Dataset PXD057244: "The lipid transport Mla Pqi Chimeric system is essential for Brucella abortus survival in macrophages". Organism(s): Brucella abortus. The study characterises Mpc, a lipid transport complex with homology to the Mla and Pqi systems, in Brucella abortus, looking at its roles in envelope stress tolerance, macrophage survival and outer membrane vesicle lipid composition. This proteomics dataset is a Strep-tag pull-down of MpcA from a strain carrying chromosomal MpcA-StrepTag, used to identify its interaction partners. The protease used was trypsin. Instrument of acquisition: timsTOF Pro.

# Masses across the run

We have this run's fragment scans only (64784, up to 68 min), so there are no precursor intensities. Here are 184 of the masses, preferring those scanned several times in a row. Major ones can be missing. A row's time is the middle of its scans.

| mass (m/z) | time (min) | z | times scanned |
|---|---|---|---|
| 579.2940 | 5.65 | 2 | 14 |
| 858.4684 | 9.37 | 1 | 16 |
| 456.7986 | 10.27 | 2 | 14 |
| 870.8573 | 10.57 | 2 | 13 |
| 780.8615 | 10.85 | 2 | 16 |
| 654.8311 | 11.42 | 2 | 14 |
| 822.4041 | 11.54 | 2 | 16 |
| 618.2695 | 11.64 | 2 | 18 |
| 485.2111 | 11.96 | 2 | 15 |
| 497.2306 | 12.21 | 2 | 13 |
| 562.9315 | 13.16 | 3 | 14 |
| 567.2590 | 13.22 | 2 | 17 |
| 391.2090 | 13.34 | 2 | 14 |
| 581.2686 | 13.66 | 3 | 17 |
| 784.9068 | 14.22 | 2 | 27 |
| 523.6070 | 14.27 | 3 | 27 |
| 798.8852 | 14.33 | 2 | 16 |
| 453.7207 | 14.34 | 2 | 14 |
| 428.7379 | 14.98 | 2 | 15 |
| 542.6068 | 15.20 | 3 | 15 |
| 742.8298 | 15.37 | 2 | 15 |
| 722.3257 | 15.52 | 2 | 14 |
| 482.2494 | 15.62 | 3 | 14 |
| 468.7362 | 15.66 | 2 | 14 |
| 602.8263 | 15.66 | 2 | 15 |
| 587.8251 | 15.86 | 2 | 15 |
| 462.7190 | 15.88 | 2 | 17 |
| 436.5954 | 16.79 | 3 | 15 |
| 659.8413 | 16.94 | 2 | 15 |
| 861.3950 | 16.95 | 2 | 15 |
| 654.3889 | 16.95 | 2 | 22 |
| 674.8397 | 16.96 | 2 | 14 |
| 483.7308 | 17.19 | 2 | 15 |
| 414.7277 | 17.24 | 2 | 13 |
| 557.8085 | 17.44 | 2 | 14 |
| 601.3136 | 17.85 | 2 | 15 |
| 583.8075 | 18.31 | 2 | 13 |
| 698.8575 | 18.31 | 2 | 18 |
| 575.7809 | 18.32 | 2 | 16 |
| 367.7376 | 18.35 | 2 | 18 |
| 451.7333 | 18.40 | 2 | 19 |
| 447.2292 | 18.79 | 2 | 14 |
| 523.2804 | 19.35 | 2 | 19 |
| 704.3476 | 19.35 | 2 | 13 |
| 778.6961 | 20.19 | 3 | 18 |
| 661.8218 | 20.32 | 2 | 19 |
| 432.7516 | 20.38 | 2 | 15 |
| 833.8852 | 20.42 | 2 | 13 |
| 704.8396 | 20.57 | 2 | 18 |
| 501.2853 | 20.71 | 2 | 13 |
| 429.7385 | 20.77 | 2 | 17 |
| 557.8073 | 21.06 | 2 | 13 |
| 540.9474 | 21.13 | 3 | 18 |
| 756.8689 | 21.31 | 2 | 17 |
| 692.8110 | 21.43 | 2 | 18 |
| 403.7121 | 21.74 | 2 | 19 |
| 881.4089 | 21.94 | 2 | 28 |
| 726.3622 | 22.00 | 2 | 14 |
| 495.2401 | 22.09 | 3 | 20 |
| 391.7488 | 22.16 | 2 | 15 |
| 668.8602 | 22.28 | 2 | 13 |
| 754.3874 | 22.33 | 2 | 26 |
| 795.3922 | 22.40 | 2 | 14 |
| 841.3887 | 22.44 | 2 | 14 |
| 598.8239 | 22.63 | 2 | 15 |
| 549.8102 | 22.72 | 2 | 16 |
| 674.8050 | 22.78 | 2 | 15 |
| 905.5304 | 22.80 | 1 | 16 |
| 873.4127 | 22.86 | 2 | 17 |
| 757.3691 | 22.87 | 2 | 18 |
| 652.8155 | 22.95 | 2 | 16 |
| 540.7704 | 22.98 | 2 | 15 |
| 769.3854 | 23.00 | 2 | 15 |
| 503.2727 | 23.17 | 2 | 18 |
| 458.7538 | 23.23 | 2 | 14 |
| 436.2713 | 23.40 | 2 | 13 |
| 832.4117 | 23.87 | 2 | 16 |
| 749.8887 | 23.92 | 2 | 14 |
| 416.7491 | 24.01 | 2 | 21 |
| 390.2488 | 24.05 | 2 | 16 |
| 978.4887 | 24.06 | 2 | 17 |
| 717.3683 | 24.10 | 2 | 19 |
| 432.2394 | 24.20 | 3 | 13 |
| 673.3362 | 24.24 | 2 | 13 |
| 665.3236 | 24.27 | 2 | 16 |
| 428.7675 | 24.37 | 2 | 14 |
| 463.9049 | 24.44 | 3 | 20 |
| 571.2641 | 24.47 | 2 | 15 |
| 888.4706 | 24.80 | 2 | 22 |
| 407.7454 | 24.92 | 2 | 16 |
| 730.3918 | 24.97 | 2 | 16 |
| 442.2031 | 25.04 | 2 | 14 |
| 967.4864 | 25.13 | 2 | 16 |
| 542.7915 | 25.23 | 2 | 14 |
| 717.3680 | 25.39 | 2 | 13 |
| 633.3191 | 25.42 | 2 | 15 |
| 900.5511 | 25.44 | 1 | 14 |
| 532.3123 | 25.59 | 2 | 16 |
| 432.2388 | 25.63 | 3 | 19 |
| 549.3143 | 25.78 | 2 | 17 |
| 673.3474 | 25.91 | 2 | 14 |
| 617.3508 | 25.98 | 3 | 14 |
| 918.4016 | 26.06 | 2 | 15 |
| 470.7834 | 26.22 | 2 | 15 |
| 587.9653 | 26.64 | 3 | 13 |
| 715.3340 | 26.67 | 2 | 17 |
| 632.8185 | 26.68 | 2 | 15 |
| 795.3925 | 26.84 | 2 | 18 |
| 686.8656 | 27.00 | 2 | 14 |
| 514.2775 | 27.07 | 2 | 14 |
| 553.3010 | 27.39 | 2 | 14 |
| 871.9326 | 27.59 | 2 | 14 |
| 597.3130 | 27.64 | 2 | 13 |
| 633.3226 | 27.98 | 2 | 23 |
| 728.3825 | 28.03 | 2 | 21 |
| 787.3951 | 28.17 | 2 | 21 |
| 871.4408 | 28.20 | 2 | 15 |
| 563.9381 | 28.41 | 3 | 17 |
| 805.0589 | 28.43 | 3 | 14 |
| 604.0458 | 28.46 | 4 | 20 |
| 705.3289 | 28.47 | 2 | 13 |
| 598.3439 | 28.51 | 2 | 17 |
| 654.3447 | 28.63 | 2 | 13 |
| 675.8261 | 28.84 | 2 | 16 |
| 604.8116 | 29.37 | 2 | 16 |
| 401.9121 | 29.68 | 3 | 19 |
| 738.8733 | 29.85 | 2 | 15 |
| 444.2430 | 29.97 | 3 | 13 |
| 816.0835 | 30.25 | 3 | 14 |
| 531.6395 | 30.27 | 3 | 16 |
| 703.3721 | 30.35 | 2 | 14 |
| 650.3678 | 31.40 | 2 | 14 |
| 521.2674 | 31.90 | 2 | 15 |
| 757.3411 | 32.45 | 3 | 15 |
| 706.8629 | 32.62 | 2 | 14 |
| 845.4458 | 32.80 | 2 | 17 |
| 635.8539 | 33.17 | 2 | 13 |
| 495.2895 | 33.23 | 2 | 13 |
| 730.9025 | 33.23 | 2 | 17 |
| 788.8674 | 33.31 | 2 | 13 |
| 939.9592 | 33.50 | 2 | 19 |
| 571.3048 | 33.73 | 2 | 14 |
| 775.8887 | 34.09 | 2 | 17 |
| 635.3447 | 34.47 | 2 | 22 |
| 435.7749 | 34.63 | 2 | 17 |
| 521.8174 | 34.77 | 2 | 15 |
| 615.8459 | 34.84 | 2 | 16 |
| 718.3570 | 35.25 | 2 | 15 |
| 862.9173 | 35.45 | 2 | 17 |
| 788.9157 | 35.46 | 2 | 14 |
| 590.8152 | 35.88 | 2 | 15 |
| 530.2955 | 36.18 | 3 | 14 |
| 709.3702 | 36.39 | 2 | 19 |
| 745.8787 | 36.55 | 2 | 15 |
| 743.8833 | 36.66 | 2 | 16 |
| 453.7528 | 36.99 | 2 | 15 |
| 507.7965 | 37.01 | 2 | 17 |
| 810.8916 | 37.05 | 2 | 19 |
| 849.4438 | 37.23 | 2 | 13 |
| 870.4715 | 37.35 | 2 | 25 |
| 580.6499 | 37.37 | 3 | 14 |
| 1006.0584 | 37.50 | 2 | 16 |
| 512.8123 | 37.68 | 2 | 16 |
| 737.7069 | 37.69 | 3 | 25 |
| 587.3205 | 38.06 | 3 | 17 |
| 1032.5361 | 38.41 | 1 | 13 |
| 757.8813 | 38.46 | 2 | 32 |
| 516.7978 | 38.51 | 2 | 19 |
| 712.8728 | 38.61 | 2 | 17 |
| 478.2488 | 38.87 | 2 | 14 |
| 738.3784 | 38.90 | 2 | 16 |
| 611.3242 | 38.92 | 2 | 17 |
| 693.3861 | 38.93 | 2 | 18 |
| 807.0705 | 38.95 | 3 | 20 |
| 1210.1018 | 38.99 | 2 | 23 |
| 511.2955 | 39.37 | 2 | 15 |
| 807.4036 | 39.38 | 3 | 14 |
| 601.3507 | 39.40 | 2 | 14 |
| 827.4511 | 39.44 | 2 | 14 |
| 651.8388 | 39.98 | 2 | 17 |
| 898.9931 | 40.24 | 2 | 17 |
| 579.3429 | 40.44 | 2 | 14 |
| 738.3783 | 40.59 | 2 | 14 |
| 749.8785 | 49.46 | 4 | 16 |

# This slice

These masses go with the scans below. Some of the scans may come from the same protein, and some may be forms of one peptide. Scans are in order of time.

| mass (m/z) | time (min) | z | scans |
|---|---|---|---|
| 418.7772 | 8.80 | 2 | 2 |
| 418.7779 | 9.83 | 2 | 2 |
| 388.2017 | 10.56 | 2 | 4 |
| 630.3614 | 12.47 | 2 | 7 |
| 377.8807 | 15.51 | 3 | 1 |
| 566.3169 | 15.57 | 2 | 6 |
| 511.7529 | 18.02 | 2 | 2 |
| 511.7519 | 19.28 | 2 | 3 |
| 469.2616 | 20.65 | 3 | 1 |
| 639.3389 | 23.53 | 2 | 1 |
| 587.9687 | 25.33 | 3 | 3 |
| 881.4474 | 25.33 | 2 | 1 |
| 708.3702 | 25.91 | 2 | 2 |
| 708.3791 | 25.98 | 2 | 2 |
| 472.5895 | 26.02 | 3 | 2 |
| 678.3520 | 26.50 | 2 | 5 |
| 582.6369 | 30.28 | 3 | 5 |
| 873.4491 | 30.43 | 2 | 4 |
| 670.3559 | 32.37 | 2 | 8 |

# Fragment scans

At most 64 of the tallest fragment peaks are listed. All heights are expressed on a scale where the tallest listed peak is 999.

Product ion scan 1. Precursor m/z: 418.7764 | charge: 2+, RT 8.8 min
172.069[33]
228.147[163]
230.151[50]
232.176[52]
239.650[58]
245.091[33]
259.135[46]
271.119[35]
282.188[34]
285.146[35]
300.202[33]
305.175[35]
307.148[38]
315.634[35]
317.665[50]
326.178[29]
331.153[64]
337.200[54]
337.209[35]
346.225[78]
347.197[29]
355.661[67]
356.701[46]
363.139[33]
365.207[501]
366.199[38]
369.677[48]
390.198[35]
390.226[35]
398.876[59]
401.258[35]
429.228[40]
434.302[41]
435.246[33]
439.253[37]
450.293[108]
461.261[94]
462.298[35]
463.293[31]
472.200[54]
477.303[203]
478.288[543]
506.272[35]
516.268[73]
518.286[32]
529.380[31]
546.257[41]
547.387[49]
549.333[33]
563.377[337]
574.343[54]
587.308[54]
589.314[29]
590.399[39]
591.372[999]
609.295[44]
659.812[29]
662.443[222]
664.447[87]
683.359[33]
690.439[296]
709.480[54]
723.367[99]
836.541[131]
Possible identities:
1. ARHILVK (confidence 0.85)
2. another sequence or form (confidence 0.15)
Peak assignments:
| m/z | ion |
|---|---|
| 228.147 | b2 |
| 239.650 | b4++ |
| 337.209 | a3 |
| 347.197 | b3-H2O |
| 365.207 | b3 |
| 450.293 | a4 |
| 461.261 | b4-NH3 |
| 478.288 | b4 |
| 563.377 | a5 |
| 574.343 | b5-NH3 |
| 591.372 | b5 |
| 662.443 | a6 |
| 690.439 | b6 |

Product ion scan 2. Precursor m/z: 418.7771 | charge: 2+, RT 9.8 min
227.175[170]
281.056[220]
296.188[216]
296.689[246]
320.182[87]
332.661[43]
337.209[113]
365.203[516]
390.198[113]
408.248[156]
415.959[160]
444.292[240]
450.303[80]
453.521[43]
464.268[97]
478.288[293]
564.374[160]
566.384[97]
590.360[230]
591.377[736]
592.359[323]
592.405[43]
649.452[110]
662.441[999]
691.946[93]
Possible identities:
1. ARHILVK (confidence 0.45)
2. another sequence or form (confidence 0.55)
Peak assignments:
| m/z | ion |
|---|---|
| 296.188 | b5++ |
| 296.689 | y5-NH3++ |
| 337.209 | a3 |
| 365.203 | b3 |
| 478.288 | b4 |
| 591.377 | b5 |

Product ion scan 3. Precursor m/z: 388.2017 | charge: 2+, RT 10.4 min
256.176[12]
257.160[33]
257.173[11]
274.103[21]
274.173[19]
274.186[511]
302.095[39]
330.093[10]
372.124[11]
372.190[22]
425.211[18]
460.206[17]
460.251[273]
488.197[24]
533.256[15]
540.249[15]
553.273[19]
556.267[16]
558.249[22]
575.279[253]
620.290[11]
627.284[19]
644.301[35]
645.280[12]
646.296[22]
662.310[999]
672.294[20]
Possible identities:
1. ISDADVR (confidence 0.99)
Peak assignments:
| m/z | ion |
|---|---|
| 256.176 | y2-H2O |
| 257.160 | y2-NH3 |
| 274.103 | int(SDA) |
| 274.186 | y2 |
| 372.190 | y3-NH3 |
| 460.251 | y4 |
| 558.249 | y5-NH3 |
| 575.279 | y5 |
| 644.301 | y6-H2O |
| 645.280 | y6-NH3 |
| 662.310 | y6 |

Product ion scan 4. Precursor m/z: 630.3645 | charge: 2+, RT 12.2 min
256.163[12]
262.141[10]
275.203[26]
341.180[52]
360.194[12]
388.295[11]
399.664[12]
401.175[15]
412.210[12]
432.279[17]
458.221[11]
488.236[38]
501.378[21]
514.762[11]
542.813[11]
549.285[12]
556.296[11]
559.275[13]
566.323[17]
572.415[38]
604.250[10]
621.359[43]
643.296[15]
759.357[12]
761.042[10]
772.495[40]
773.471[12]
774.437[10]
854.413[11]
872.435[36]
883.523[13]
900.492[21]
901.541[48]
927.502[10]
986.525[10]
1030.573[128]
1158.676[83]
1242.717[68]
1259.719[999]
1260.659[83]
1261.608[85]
Possible identities:
1. TKEEAEAIIKK (confidence 0.99)
Peak assignments:
| m/z | ion |
|---|---|
| 275.203 | y2 |
| 341.180 | b3-H2O |
| 388.295 | y3 |
| 488.236 | b4 |
| 501.378 | y4 |
| 559.275 | b5 |
| 572.415 | y5 |
| 621.359 | prec-H2O++ |
| 759.357 | b7 |
| 772.495 | y7 |
| 854.413 | b8-H2O |
| 872.435 | b8 |
| 883.523 | y8-H2O |
| 901.541 | y8 |
| 1030.573 | y9 |
| 1158.676 | y10 |
| 1259.719 | prec |

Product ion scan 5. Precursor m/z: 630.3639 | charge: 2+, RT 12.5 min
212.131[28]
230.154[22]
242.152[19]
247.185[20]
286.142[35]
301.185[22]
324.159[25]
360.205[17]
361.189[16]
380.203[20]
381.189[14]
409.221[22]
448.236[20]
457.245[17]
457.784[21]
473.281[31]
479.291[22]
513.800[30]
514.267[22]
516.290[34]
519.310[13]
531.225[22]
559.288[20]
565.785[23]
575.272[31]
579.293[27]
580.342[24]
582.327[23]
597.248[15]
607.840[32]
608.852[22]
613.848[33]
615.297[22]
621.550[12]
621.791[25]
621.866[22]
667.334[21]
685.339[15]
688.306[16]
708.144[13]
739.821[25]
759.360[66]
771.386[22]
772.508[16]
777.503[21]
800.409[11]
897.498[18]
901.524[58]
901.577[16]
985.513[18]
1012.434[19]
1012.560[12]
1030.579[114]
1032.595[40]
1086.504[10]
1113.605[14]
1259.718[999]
The same precursor as scan 4 and at about the same time. Recurring here: that scan's b7, y8 and y9.
Possible identities:
1. TKEEAEAIIKK (confidence 0.90)
Peak assignments:
| m/z | ion |
|---|---|
| 230.154 | b2 |
| 688.306 | b6 |
| 759.360 | b7 |
| 901.524 | y8 |
| 985.513 | b9 |
| 1012.560 | y9-H2O |
| 1030.579 | y9 |
| 1113.605 | b10 |
| 1259.718 | prec |

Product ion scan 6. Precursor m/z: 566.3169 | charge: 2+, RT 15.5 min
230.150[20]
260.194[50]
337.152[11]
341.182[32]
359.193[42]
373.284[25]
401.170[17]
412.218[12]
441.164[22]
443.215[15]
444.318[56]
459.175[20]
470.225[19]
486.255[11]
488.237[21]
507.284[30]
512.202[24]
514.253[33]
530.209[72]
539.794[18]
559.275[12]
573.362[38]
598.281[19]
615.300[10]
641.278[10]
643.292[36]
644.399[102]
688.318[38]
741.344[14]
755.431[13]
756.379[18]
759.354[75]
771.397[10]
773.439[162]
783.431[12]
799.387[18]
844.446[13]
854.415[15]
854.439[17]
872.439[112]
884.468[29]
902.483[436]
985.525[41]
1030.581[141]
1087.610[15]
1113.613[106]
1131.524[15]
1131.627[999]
Against scan 5, the neutral mass is about 128.09 Da lighter. Recurring here: scan 5's b2, b6, b7 and b9. Shifted by that mass: scan 5's y8 to 773.439 (y7 here), y9 to 902.483 (y8 here).
Possible identities:
1. TKEEAEAIIK (confidence 0.99)
Peak assignments:
| m/z | ion |
|---|---|
| 230.150 | b2 |
| 260.194 | y2 |
| 341.182 | b3-H2O |
| 359.193 | b3 |
| 373.284 | y3 |
| 401.170 | int(EAEA) |
| 444.318 | y4 |
| 459.175 | int(EEAE) |
| 470.225 | b4-H2O |
| 488.237 | b4 |
| 507.284 | y9-NH3++ |
| 559.275 | b5 |
| 573.362 | y5 |
| 644.399 | y6 |
| 688.318 | b6 |
| 741.344 | b7-H2O |
| 755.431 | y7-H2O |
| 759.354 | b7 |
| 773.439 | y7 |
| 844.446 | a8 |
| 872.439 | b8 |
| 884.468 | y8-H2O |
| 902.483 | y8 |
| 985.525 | b9 |
| 1030.581 | y9 |
| 1131.627 | prec |

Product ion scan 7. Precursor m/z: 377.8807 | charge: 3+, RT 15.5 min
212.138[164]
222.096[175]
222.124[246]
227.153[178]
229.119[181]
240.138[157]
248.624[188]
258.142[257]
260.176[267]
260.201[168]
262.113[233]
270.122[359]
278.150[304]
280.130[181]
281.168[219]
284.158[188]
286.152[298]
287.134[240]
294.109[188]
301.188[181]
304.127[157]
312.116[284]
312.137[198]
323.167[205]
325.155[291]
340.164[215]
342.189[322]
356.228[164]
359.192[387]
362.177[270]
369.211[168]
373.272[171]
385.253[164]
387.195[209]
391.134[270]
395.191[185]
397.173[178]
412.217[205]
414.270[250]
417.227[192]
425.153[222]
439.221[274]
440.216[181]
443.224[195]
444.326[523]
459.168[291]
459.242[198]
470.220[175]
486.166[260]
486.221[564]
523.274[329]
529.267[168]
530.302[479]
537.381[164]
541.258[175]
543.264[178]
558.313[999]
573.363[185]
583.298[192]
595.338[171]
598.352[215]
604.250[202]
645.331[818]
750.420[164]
Same neutral mass as scan 6, in a different charge state and at about the same time. Shared peaks include scan 6's b3, y2, y4 and y5.
Possible identities:
1. TKEEAEAIIK (confidence 0.90)
Peak assignments:
| m/z | ion |
|---|---|
| 212.138 | b2-H2O |
| 260.201 | y2 |
| 359.192 | b3 |
| 443.224 | y8-NH3++ |
| 444.326 | y4 |
| 470.220 | b4-H2O |
| 541.258 | b5-H2O |
| 573.363 | y5 |

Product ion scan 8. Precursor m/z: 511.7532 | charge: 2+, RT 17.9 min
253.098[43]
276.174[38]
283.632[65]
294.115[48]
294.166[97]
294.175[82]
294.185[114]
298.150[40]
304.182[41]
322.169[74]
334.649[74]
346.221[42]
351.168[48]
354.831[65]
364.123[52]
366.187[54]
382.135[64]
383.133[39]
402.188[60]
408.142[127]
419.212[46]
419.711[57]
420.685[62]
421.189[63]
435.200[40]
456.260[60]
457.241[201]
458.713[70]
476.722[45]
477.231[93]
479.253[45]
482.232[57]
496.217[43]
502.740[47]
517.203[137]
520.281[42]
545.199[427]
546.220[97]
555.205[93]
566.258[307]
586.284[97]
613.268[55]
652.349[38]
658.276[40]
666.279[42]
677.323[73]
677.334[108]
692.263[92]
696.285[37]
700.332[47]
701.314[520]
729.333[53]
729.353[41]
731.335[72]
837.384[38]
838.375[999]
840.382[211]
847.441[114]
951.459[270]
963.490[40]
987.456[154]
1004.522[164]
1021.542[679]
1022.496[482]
Possible identities:
1. ALHN[Deamidated]EYFK (confidence 0.98)
Peak assignments:
| m/z | ion |
|---|---|
| 283.632 | b5++ |
| 294.185 | y2 |
| 304.182 | b3-H2O |
| 364.123 | int(HN[Deamidated]E-H2O) |
| 382.135 | int(HN[Deamidated]E) |
| 408.142 | int(N[Deamidated]EY) |
| 419.212 | b4-H2O |
| 457.241 | y3 |
| 502.740 | prec-H2O++ |
| 545.199 | int(HN[Deamidated]EY) |
| 566.258 | b5 |
| 586.284 | y4 |
| 701.314 | y5 |
| 729.333 | b6 |
| 838.375 | y6 |
| 951.459 | y7 |
| 1022.496 | prec |

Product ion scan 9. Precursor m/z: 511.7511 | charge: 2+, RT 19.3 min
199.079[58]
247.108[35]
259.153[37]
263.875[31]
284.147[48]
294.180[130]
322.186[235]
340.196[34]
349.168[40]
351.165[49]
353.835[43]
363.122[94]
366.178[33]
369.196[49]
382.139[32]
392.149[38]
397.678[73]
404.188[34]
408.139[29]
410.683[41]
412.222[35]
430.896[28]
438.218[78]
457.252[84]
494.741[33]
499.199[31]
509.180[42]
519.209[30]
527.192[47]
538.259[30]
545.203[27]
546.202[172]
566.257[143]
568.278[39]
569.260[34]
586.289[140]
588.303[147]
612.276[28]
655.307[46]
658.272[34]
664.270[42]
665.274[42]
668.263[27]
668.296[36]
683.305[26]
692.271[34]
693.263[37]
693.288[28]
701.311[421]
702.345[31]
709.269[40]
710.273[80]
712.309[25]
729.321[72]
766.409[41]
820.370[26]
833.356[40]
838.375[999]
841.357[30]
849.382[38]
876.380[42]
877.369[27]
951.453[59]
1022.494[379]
The same precursor as scan 8. Recurring here: scan 8's b5, b6, y2, y3, y4, y5, y6 and y7.
Possible identities:
1. ALHN[Deamidated]EYFK (confidence 0.99)
Peak assignments:
| m/z | ion |
|---|---|
| 294.180 | y2 |
| 322.186 | b3 |
| 351.165 | y5++ |
| 366.178 | int(LHN[Deamidated]) |
| 382.139 | int(HN[Deamidated]E) |
| 408.139 | int(N[Deamidated]EY) |
| 410.683 | y6-H2O++ |
| 457.252 | y3 |
| 538.259 | a5 |
| 545.203 | int(HN[Deamidated]EY) |
| 566.257 | b5 |
| 568.278 | y4-H2O |
| 569.260 | y4-NH3 |
| 586.289 | y4 |
| 683.305 | y5-H2O |
| 701.311 | y5 |
| 729.321 | b6 |
| 820.370 | y6-H2O |
| 838.375 | y6 |
| 876.380 | b7 |
| 951.453 | y7 |
| 1022.494 | prec |

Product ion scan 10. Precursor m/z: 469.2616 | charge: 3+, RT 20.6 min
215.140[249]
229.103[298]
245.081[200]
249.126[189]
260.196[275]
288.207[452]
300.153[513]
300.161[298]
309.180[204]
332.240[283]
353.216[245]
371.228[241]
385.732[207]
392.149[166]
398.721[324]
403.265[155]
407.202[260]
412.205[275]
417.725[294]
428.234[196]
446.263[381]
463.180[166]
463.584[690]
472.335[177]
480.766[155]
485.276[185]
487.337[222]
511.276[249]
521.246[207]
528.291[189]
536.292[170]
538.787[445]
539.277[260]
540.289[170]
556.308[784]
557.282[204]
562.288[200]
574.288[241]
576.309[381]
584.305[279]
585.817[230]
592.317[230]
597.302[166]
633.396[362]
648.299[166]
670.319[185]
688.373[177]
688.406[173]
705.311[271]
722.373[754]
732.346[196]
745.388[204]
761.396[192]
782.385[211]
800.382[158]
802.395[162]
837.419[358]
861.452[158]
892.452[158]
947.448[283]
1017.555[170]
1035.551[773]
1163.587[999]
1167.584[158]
Possible identities:
1. KLEGGAKFEDLAK (confidence 0.90)
Peak assignments:
| m/z | ion |
|---|---|
| 353.216 | b3-H2O |
| 371.228 | b3 |
| 392.149 | int(FED) |
| 446.263 | y4 |
| 463.584 | prec-NH3+++ |
| 480.766 | b9++ |
| 485.276 | b5 |
| 539.277 | b6-NH3 |
| 556.308 | b6 |
| 557.282 | y5-H2O |
| 574.288 | y11-NH3++ |
| 585.817 | b11-H2O++ |
| 722.373 | y6 |
| 1017.555 | y10-H2O |
| 1035.551 | y10 |

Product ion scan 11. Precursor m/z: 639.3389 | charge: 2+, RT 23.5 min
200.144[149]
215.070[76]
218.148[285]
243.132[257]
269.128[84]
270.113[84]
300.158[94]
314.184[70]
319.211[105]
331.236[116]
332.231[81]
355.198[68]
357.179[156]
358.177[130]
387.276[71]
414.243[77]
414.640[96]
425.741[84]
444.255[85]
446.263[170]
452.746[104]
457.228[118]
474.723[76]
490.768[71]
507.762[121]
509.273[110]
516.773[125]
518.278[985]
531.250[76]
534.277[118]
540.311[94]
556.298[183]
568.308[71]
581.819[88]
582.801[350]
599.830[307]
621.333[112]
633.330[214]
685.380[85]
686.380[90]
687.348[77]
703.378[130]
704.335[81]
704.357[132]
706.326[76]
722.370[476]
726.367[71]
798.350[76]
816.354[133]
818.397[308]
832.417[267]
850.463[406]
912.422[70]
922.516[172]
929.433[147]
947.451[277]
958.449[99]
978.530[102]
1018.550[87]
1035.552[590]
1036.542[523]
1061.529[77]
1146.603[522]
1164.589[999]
Compared with scan 10, this peptide measures about 128.10 Da lighter. The peaks in common include scan 10's y4, y6 and y10. Shifted by that mass: scan 10's b3 to 243.132 (b2 here), b5 to 357.179 (b4 here).
Possible identities:
1. LEGGAKFEDLAK (confidence 0.99)
Peak assignments:
| m/z | ion |
|---|---|
| 218.148 | y2 |
| 243.132 | b2 |
| 300.158 | b3 |
| 314.184 | int(GGAK) |
| 331.236 | y3 |
| 357.179 | b4 |
| 425.741 | y7++ |
| 446.263 | y4 |
| 452.746 | y8-NH3++ |
| 509.273 | y10-H2O++ |
| 518.278 | y10++ |
| 582.801 | y11++ |
| 685.380 | b7-H2O |
| 703.378 | b7 |
| 704.357 | y6-H2O |
| 722.370 | y6 |
| 832.417 | b8 |
| 850.463 | y7 |
| 929.433 | b9-H2O |
| 947.451 | b9 |
| 978.530 | y9 |
| 1035.552 | y10 |
| 1164.589 | y11 |

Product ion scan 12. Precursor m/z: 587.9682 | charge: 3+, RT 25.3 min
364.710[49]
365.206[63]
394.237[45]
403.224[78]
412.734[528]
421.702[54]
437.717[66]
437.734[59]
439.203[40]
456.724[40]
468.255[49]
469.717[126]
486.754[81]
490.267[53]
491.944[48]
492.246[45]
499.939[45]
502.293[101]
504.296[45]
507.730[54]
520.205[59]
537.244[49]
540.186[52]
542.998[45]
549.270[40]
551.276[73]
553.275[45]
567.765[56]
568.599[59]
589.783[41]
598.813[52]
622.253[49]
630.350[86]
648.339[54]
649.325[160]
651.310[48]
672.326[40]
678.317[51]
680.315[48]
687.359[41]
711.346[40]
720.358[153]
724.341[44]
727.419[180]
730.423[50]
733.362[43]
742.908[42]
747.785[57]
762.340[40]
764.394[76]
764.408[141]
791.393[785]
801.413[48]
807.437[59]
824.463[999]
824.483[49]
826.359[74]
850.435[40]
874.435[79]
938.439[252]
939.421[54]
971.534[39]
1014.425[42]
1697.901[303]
Possible identities:
1. YDKEIAAM[Oxidation]PPQVEVR (confidence 0.99)
Peak assignments:
| m/z | ion |
|---|---|
| 403.224 | y3 |
| 412.734 | y7++ |
| 469.717 | b8++ |
| 502.293 | y4 |
| 630.350 | y5 |
| 649.325 | b5 |
| 720.358 | b6 |
| 727.419 | y6 |
| 791.393 | b7 |
| 807.437 | y7-NH3 |
| 824.463 | y7 |
| 874.435 | b8-CH4SO |
| 938.439 | b8 |

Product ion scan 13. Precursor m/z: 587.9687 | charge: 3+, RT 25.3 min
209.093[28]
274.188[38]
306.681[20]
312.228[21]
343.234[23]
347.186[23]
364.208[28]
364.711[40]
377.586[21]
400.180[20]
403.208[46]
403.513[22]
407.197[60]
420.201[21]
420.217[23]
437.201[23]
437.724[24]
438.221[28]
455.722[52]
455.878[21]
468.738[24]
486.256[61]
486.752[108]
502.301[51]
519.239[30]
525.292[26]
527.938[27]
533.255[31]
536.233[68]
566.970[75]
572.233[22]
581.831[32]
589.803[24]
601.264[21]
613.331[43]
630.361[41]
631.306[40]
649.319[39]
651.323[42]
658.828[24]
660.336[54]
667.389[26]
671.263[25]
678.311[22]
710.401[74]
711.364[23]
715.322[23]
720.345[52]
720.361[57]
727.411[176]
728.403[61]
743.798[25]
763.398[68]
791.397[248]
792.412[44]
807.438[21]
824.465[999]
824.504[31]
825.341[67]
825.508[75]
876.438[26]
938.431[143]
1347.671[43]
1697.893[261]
Same precursor as scan 12 and at about the same time. Recurring here: scan 12's b5, b6, b7, b8, y4, y5, y6 and y7.
Possible identities:
1. YDKEIAAM[Oxidation]PPQVEVR (confidence 0.99)
Peak assignments:
| m/z | ion |
|---|---|
| 274.188 | y2 |
| 306.681 | y5-H2O++ |
| 364.208 | y6++ |
| 407.197 | b3 |
| 486.256 | y8++ |
| 502.301 | y4 |
| 536.233 | b4 |
| 613.331 | y5-NH3 |
| 630.361 | y5 |
| 631.306 | b5-H2O |
| 649.319 | b5 |
| 720.361 | b6 |
| 727.411 | y6 |
| 763.398 | a7 |
| 791.397 | b7 |
| 807.438 | y7-NH3 |
| 824.465 | y7 |
| 938.431 | b8 |

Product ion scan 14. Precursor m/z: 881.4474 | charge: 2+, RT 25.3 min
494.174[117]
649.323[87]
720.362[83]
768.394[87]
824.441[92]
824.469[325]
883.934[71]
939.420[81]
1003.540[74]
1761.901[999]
Same neutral mass as scan 12, at another charge and at about the same time. Shared peaks include that scan's b5, b6 and y7.
Possible identities:
1. YDKEIAAM[Oxidation]PPQVEVR (confidence 0.60)
2. another sequence or form (confidence 0.40)
Peak assignments:
| m/z | ion |
|---|---|
| 649.323 | b5 |
| 720.362 | b6 |
| 824.469 | y7 |

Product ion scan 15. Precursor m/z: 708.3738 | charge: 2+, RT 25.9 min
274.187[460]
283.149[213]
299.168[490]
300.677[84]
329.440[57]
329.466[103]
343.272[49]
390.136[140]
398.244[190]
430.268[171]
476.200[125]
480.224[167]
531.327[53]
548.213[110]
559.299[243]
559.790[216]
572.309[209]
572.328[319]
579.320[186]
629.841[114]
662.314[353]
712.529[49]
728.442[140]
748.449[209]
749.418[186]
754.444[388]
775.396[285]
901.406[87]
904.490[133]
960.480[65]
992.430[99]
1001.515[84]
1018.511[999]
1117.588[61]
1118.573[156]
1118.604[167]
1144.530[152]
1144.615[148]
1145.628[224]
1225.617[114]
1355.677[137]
Possible identities:
1. NAIVDKISDADVR (confidence 0.90)
Peak assignments:
| m/z | ion |
|---|---|
| 274.187 | y2 |
| 299.168 | b3 |
| 398.244 | b4 |
| 559.299 | y10++ |
| 662.314 | y6 |
| 754.444 | b7 |
| 775.396 | y7 |
| 1018.511 | y9 |
| 1117.588 | y10 |

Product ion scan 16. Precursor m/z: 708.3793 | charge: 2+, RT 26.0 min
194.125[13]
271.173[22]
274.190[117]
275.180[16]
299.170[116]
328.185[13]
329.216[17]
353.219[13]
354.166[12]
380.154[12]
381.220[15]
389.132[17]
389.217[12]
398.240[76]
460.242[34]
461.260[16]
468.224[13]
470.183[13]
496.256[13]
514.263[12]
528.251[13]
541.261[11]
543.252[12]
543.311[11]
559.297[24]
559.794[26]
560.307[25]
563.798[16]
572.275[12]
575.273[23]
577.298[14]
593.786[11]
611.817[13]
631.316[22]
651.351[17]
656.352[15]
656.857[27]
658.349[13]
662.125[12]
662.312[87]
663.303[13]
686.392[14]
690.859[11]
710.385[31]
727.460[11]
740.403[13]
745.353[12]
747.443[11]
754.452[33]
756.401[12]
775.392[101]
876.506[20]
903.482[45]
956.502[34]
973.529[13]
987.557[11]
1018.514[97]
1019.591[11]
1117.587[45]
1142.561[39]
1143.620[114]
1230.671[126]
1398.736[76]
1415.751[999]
Same precursor as scan 15 and at about the same time. Recurring here: scan 15's b4, b7, y2, y6, y7, y9, y10 and y10++.
Possible identities:
1. NAIVDKISDADVR (confidence 0.99)
Peak assignments:
| m/z | ion |
|---|---|
| 271.173 | a3 |
| 274.190 | y2 |
| 299.170 | b3 |
| 328.185 | int(IVD) |
| 329.216 | int(KIS) |
| 381.220 | b4-NH3 |
| 389.132 | int(SDAD) |
| 389.217 | y3 |
| 398.240 | b4 |
| 559.297 | y10++ |
| 559.794 | y10++ isotope |
| 575.273 | y5 |
| 651.351 | y12++ |
| 662.312 | y6 |
| 754.452 | b7 |
| 775.392 | y7 |
| 903.482 | y8 |
| 956.502 | b9 |
| 1018.514 | y9 |
| 1117.587 | y10 |
| 1142.561 | b11 |
| 1230.671 | y11 |
| 1415.751 | prec |

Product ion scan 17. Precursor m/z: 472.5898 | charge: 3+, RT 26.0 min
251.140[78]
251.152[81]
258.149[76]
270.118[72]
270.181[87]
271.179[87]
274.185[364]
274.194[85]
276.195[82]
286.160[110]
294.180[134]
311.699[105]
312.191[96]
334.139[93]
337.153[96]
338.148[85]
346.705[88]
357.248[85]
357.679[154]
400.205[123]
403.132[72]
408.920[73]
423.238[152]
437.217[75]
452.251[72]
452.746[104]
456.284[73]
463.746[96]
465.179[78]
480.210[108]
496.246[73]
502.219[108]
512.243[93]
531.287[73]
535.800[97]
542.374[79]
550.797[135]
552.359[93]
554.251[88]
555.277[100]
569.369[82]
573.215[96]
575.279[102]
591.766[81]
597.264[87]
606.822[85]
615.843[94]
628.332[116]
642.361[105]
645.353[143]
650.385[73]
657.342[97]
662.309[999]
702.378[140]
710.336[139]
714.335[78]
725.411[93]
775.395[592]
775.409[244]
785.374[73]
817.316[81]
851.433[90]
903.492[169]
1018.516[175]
Same neutral mass as scan 16, at another charge and at about the same time. Recurring here: that scan's y2, y5, y6, y7, y8 and y9.
Possible identities:
1. NAIVDKISDADVR (confidence 0.99)
Peak assignments:
| m/z | ion |
|---|---|
| 271.179 | a3 |
| 274.185 | y2 |
| 452.251 | y8++ |
| 456.284 | int(IVDK) |
| 496.246 | b5-NH3 |
| 575.279 | y5 |
| 615.843 | y11++ |
| 642.361 | y12-H2O++ |
| 662.309 | y6 |
| 775.395 | y7 |
| 903.492 | y8 |
| 1018.516 | y9 |

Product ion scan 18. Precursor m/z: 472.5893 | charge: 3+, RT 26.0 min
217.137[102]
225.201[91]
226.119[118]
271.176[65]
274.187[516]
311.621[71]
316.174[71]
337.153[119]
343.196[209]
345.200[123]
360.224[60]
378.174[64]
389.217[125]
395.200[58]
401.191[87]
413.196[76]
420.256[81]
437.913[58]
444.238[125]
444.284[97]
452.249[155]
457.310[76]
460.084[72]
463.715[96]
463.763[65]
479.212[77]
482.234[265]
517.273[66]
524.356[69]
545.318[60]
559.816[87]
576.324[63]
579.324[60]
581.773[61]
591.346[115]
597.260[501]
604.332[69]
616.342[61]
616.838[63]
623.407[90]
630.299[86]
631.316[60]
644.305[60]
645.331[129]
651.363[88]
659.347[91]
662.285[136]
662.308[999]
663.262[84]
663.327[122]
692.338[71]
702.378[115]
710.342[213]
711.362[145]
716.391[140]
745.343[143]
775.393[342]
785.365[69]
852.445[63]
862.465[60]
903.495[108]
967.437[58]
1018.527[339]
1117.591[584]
Same precursor as scan 17 and at about the same time. Recurring here: scan 17's y2, y6, y7, y8, y8++ and y9.
Possible identities:
1. NAIVDKISDADVR (confidence 0.99)
Peak assignments:
| m/z | ion |
|---|---|
| 271.176 | a3 |
| 274.187 | y2 |
| 389.217 | y3 |
| 452.249 | y8++ |
| 644.305 | y6-H2O |
| 651.363 | y12++ |
| 662.308 | y6 |
| 775.393 | y7 |
| 903.495 | y8 |
| 1018.527 | y9 |
| 1117.591 | y10 |

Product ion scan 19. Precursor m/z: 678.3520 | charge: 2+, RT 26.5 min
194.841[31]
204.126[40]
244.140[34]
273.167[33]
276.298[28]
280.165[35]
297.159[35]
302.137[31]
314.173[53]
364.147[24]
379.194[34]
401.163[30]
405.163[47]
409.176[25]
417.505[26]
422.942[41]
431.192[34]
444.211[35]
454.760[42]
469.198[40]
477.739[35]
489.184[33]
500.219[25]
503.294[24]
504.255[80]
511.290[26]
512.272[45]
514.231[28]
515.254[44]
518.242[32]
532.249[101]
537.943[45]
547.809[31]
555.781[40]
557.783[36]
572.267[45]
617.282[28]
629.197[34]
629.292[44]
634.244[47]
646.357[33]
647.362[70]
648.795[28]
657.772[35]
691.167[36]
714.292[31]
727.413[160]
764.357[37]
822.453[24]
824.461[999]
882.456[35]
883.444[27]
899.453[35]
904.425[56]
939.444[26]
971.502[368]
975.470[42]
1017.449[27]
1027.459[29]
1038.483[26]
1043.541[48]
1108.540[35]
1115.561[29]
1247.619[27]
Relative to scan 12, this peptide measures about 406.19 Da lighter. Recurring here: scan 12's y6 and y7. Shifted by that mass: that scan's b6 to 314.173 (b3 here), b8 to 532.249 (b5 here).
Possible identities:
1. EIAAM[Oxidation]PPQVEVR (confidence 0.90)
Peak assignments:
| m/z | ion |
|---|---|
| 314.173 | b3 |
| 477.739 | y8-NH3++ |
| 514.231 | b5-H2O |
| 532.249 | b5 |
| 629.292 | b6 |
| 646.357 | prec-CH4SO++ |
| 727.413 | y6 |
| 824.461 | y7 |
| 971.502 | y8 |

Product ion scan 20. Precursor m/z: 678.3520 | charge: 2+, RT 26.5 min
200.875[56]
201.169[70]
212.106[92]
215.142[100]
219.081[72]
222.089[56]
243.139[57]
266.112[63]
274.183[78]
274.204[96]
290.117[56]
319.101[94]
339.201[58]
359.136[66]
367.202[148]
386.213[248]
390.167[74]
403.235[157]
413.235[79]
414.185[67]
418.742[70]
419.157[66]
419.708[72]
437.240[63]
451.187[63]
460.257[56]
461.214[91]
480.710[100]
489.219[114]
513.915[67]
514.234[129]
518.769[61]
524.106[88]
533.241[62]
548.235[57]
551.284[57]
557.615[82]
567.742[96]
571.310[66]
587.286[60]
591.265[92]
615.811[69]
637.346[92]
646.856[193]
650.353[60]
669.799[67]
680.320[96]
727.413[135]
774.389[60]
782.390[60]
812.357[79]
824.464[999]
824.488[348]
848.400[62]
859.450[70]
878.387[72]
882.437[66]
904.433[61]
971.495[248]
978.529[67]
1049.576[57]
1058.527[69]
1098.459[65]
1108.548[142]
Same precursor as scan 19 and at about the same time. The peaks in common include scan 19's y6, y7 and y8.
Possible identities:
1. EIAAM[Oxidation]PPQVEVR (confidence 0.90)
Peak assignments:
| m/z | ion |
|---|---|
| 215.142 | a2 |
| 274.183 | y2 |
| 290.117 | int(AAM[Oxidation]) |
| 367.202 | b4-H2O |
| 403.235 | y3 |
| 514.234 | b5-H2O |
| 551.284 | int(PPQVE) |
| 650.353 | int(PPQVEV) |
| 727.413 | y6 |
| 824.464 | y7 |
| 971.495 | y8 |
| 1049.576 | y10-CH4SO |

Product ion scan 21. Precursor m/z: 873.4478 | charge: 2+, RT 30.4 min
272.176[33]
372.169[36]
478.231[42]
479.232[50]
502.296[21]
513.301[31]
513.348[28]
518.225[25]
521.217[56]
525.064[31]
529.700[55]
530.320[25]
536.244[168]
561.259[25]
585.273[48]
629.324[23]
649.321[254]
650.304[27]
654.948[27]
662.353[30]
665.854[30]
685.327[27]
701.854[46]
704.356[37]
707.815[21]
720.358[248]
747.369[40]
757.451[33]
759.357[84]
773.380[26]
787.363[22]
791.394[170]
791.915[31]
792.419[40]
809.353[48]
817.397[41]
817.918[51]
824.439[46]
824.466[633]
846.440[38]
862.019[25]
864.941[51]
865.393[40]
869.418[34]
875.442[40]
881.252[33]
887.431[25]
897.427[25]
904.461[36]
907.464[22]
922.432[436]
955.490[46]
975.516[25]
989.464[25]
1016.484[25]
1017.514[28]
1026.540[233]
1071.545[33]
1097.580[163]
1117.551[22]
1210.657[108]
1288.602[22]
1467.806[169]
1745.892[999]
Relative to scan 12, the neutral mass is about 16.00 Da lighter. Recurring here: that scan's b5, b6, b7, y4 and y7. Shifted by that mass: scan 12's b8 to 922.432.
Possible identities:
1. YDKEIAAMPPQVEVR (confidence 0.99)
Peak assignments:
| m/z | ion |
|---|---|
| 502.296 | y4 |
| 518.225 | b4-H2O |
| 536.244 | b4 |
| 649.321 | b5 |
| 720.358 | b6 |
| 773.380 | b7-H2O |
| 791.394 | b7 |
| 791.915 | y14++ |
| 792.419 | y14++ isotope |
| 824.466 | y7 |
| 864.941 | prec-NH3++ |
| 922.432 | b8 |
| 955.490 | y8 |
| 1026.540 | y9 |
| 1097.580 | y10 |
| 1210.657 | y11 |
| 1467.806 | y13 |
| 1745.892 | prec |

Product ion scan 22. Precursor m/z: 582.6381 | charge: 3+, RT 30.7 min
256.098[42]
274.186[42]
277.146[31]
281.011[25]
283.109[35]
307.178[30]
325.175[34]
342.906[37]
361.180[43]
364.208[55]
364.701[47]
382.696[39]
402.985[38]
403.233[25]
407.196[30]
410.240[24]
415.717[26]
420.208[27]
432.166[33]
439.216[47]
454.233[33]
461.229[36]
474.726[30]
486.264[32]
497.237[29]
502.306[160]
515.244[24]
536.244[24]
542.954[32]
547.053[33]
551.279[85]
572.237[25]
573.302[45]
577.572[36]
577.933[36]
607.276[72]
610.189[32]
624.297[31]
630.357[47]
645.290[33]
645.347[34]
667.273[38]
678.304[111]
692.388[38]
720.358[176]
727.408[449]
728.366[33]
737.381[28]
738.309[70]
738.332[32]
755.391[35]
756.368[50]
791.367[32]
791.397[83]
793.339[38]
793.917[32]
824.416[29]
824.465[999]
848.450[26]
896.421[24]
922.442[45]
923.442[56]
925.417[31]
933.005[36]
Same neutral mass as scan 21, in a different charge state and at about the same time. Recurring here: that scan's b4, b6, b7, b8, y4 and y7.
Possible identities:
1. YDKEIAAMPPQVEVR (confidence 0.98)
Peak assignments:
| m/z | ion |
|---|---|
| 274.186 | y2 |
| 364.208 | y6++ |
| 403.233 | y3 |
| 407.196 | b3 |
| 454.233 | int(PQVE) |
| 502.306 | y4 |
| 536.244 | b4 |
| 630.357 | y5 |
| 720.358 | b6 |
| 727.408 | y6 |
| 791.397 | b7 |
| 824.465 | y7 |
| 922.442 | b8 |

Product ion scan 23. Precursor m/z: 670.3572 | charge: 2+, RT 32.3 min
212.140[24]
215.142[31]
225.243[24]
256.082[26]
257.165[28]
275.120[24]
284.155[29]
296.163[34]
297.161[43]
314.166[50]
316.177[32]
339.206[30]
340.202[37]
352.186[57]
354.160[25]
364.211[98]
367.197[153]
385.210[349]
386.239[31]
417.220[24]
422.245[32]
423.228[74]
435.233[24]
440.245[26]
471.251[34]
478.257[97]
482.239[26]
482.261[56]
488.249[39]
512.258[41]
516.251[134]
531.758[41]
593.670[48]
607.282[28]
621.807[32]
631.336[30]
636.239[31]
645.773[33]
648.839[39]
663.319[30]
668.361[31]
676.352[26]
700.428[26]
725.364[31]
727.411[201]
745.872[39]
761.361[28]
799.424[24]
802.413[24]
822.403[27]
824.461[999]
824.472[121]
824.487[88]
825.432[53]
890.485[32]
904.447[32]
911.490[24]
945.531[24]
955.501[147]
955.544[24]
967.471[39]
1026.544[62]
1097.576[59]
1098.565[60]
Compared with scan 19, the neutral mass is about 15.99 Da lighter. Shared peaks include scan 19's b3, y6 and y7. Moved by the same mass: that scan's b5 to 516.251, y8 to 955.501.
Possible identities:
1. EIAAMPPQVEVR (confidence 0.90)
Peak assignments:
| m/z | ion |
|---|---|
| 215.142 | a2 |
| 257.165 | y2-NH3 |
| 296.163 | b3-H2O |
| 314.166 | b3 |
| 364.211 | y6++ |
| 367.197 | b4-H2O |
| 385.210 | b4 |
| 478.257 | y8++ |
| 516.251 | b5 |
| 727.411 | y6 |
| 824.461 | y7 |
| 955.501 | y8 |
| 1026.544 | y9 |
| 1097.576 | y10 |

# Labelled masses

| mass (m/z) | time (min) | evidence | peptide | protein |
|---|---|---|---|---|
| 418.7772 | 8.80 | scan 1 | ARHILVK | Parvulin-like PPIase (Q57AV6) |
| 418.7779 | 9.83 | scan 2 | ARHILVK (only a guess) | Parvulin-like PPIase (Q57AV6), if the peptide is right |
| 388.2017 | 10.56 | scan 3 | ISDADVR | Parvulin-like PPIase (Q57AV6) |
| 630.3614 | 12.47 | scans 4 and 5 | TKEEAEAIIKK | Parvulin-like PPIase (Q57AV6) |
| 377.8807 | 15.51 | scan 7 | TKEEAEAIIK | Parvulin-like PPIase (Q57AV6) |
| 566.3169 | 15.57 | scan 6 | TKEEAEAIIK | Parvulin-like PPIase (Q57AV6) |
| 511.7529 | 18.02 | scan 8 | ALHN[Deamidated]EYFK | Parvulin-like PPIase (Q57AV6) |
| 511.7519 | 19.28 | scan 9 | ALHN[Deamidated]EYFK | Parvulin-like PPIase (Q57AV6) |
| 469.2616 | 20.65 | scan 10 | KLEGGAKFEDLAK | Parvulin-like PPIase (Q57AV6) |
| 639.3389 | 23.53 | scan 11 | LEGGAKFEDLAK | Parvulin-like PPIase (Q57AV6) |
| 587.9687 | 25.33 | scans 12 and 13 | YDKEIAAM[Oxidation]PPQVEVR | Parvulin-like PPIase (Q57AV6) |
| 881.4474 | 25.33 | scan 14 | YDKEIAAM[Oxidation]PPQVEVR (uncertain) | Parvulin-like PPIase (Q57AV6), if the peptide is right |
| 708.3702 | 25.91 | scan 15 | NAIVDKISDADVR | Parvulin-like PPIase (Q57AV6) |
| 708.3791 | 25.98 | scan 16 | NAIVDKISDADVR | Parvulin-like PPIase (Q57AV6) |
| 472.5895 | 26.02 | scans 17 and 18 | NAIVDKISDADVR | Parvulin-like PPIase (Q57AV6) |
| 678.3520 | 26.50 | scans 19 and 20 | EIAAM[Oxidation]PPQVEVR | Parvulin-like PPIase (Q57AV6) |
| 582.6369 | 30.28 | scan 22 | YDKEIAAMPPQVEVR | Parvulin-like PPIase (Q57AV6) |
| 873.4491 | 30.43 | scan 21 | YDKEIAAMPPQVEVR | Parvulin-like PPIase (Q57AV6) |
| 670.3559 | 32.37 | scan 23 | EIAAMPPQVEVR | Parvulin-like PPIase (Q57AV6) |

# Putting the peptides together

- Scans 1, 3, 4, 5, 6, 7, 8, 9, 10, 11, 12, 13, 15, 16, 17, 18, 19, 20, 21, 22 and 23: 10 peptides of Parvulin-like PPIase (BruAb1_1919, Q57AV6). These scans cover residues 136-156 and 159-203 of its 331 residues. Scans 2 and 14 may belong here too.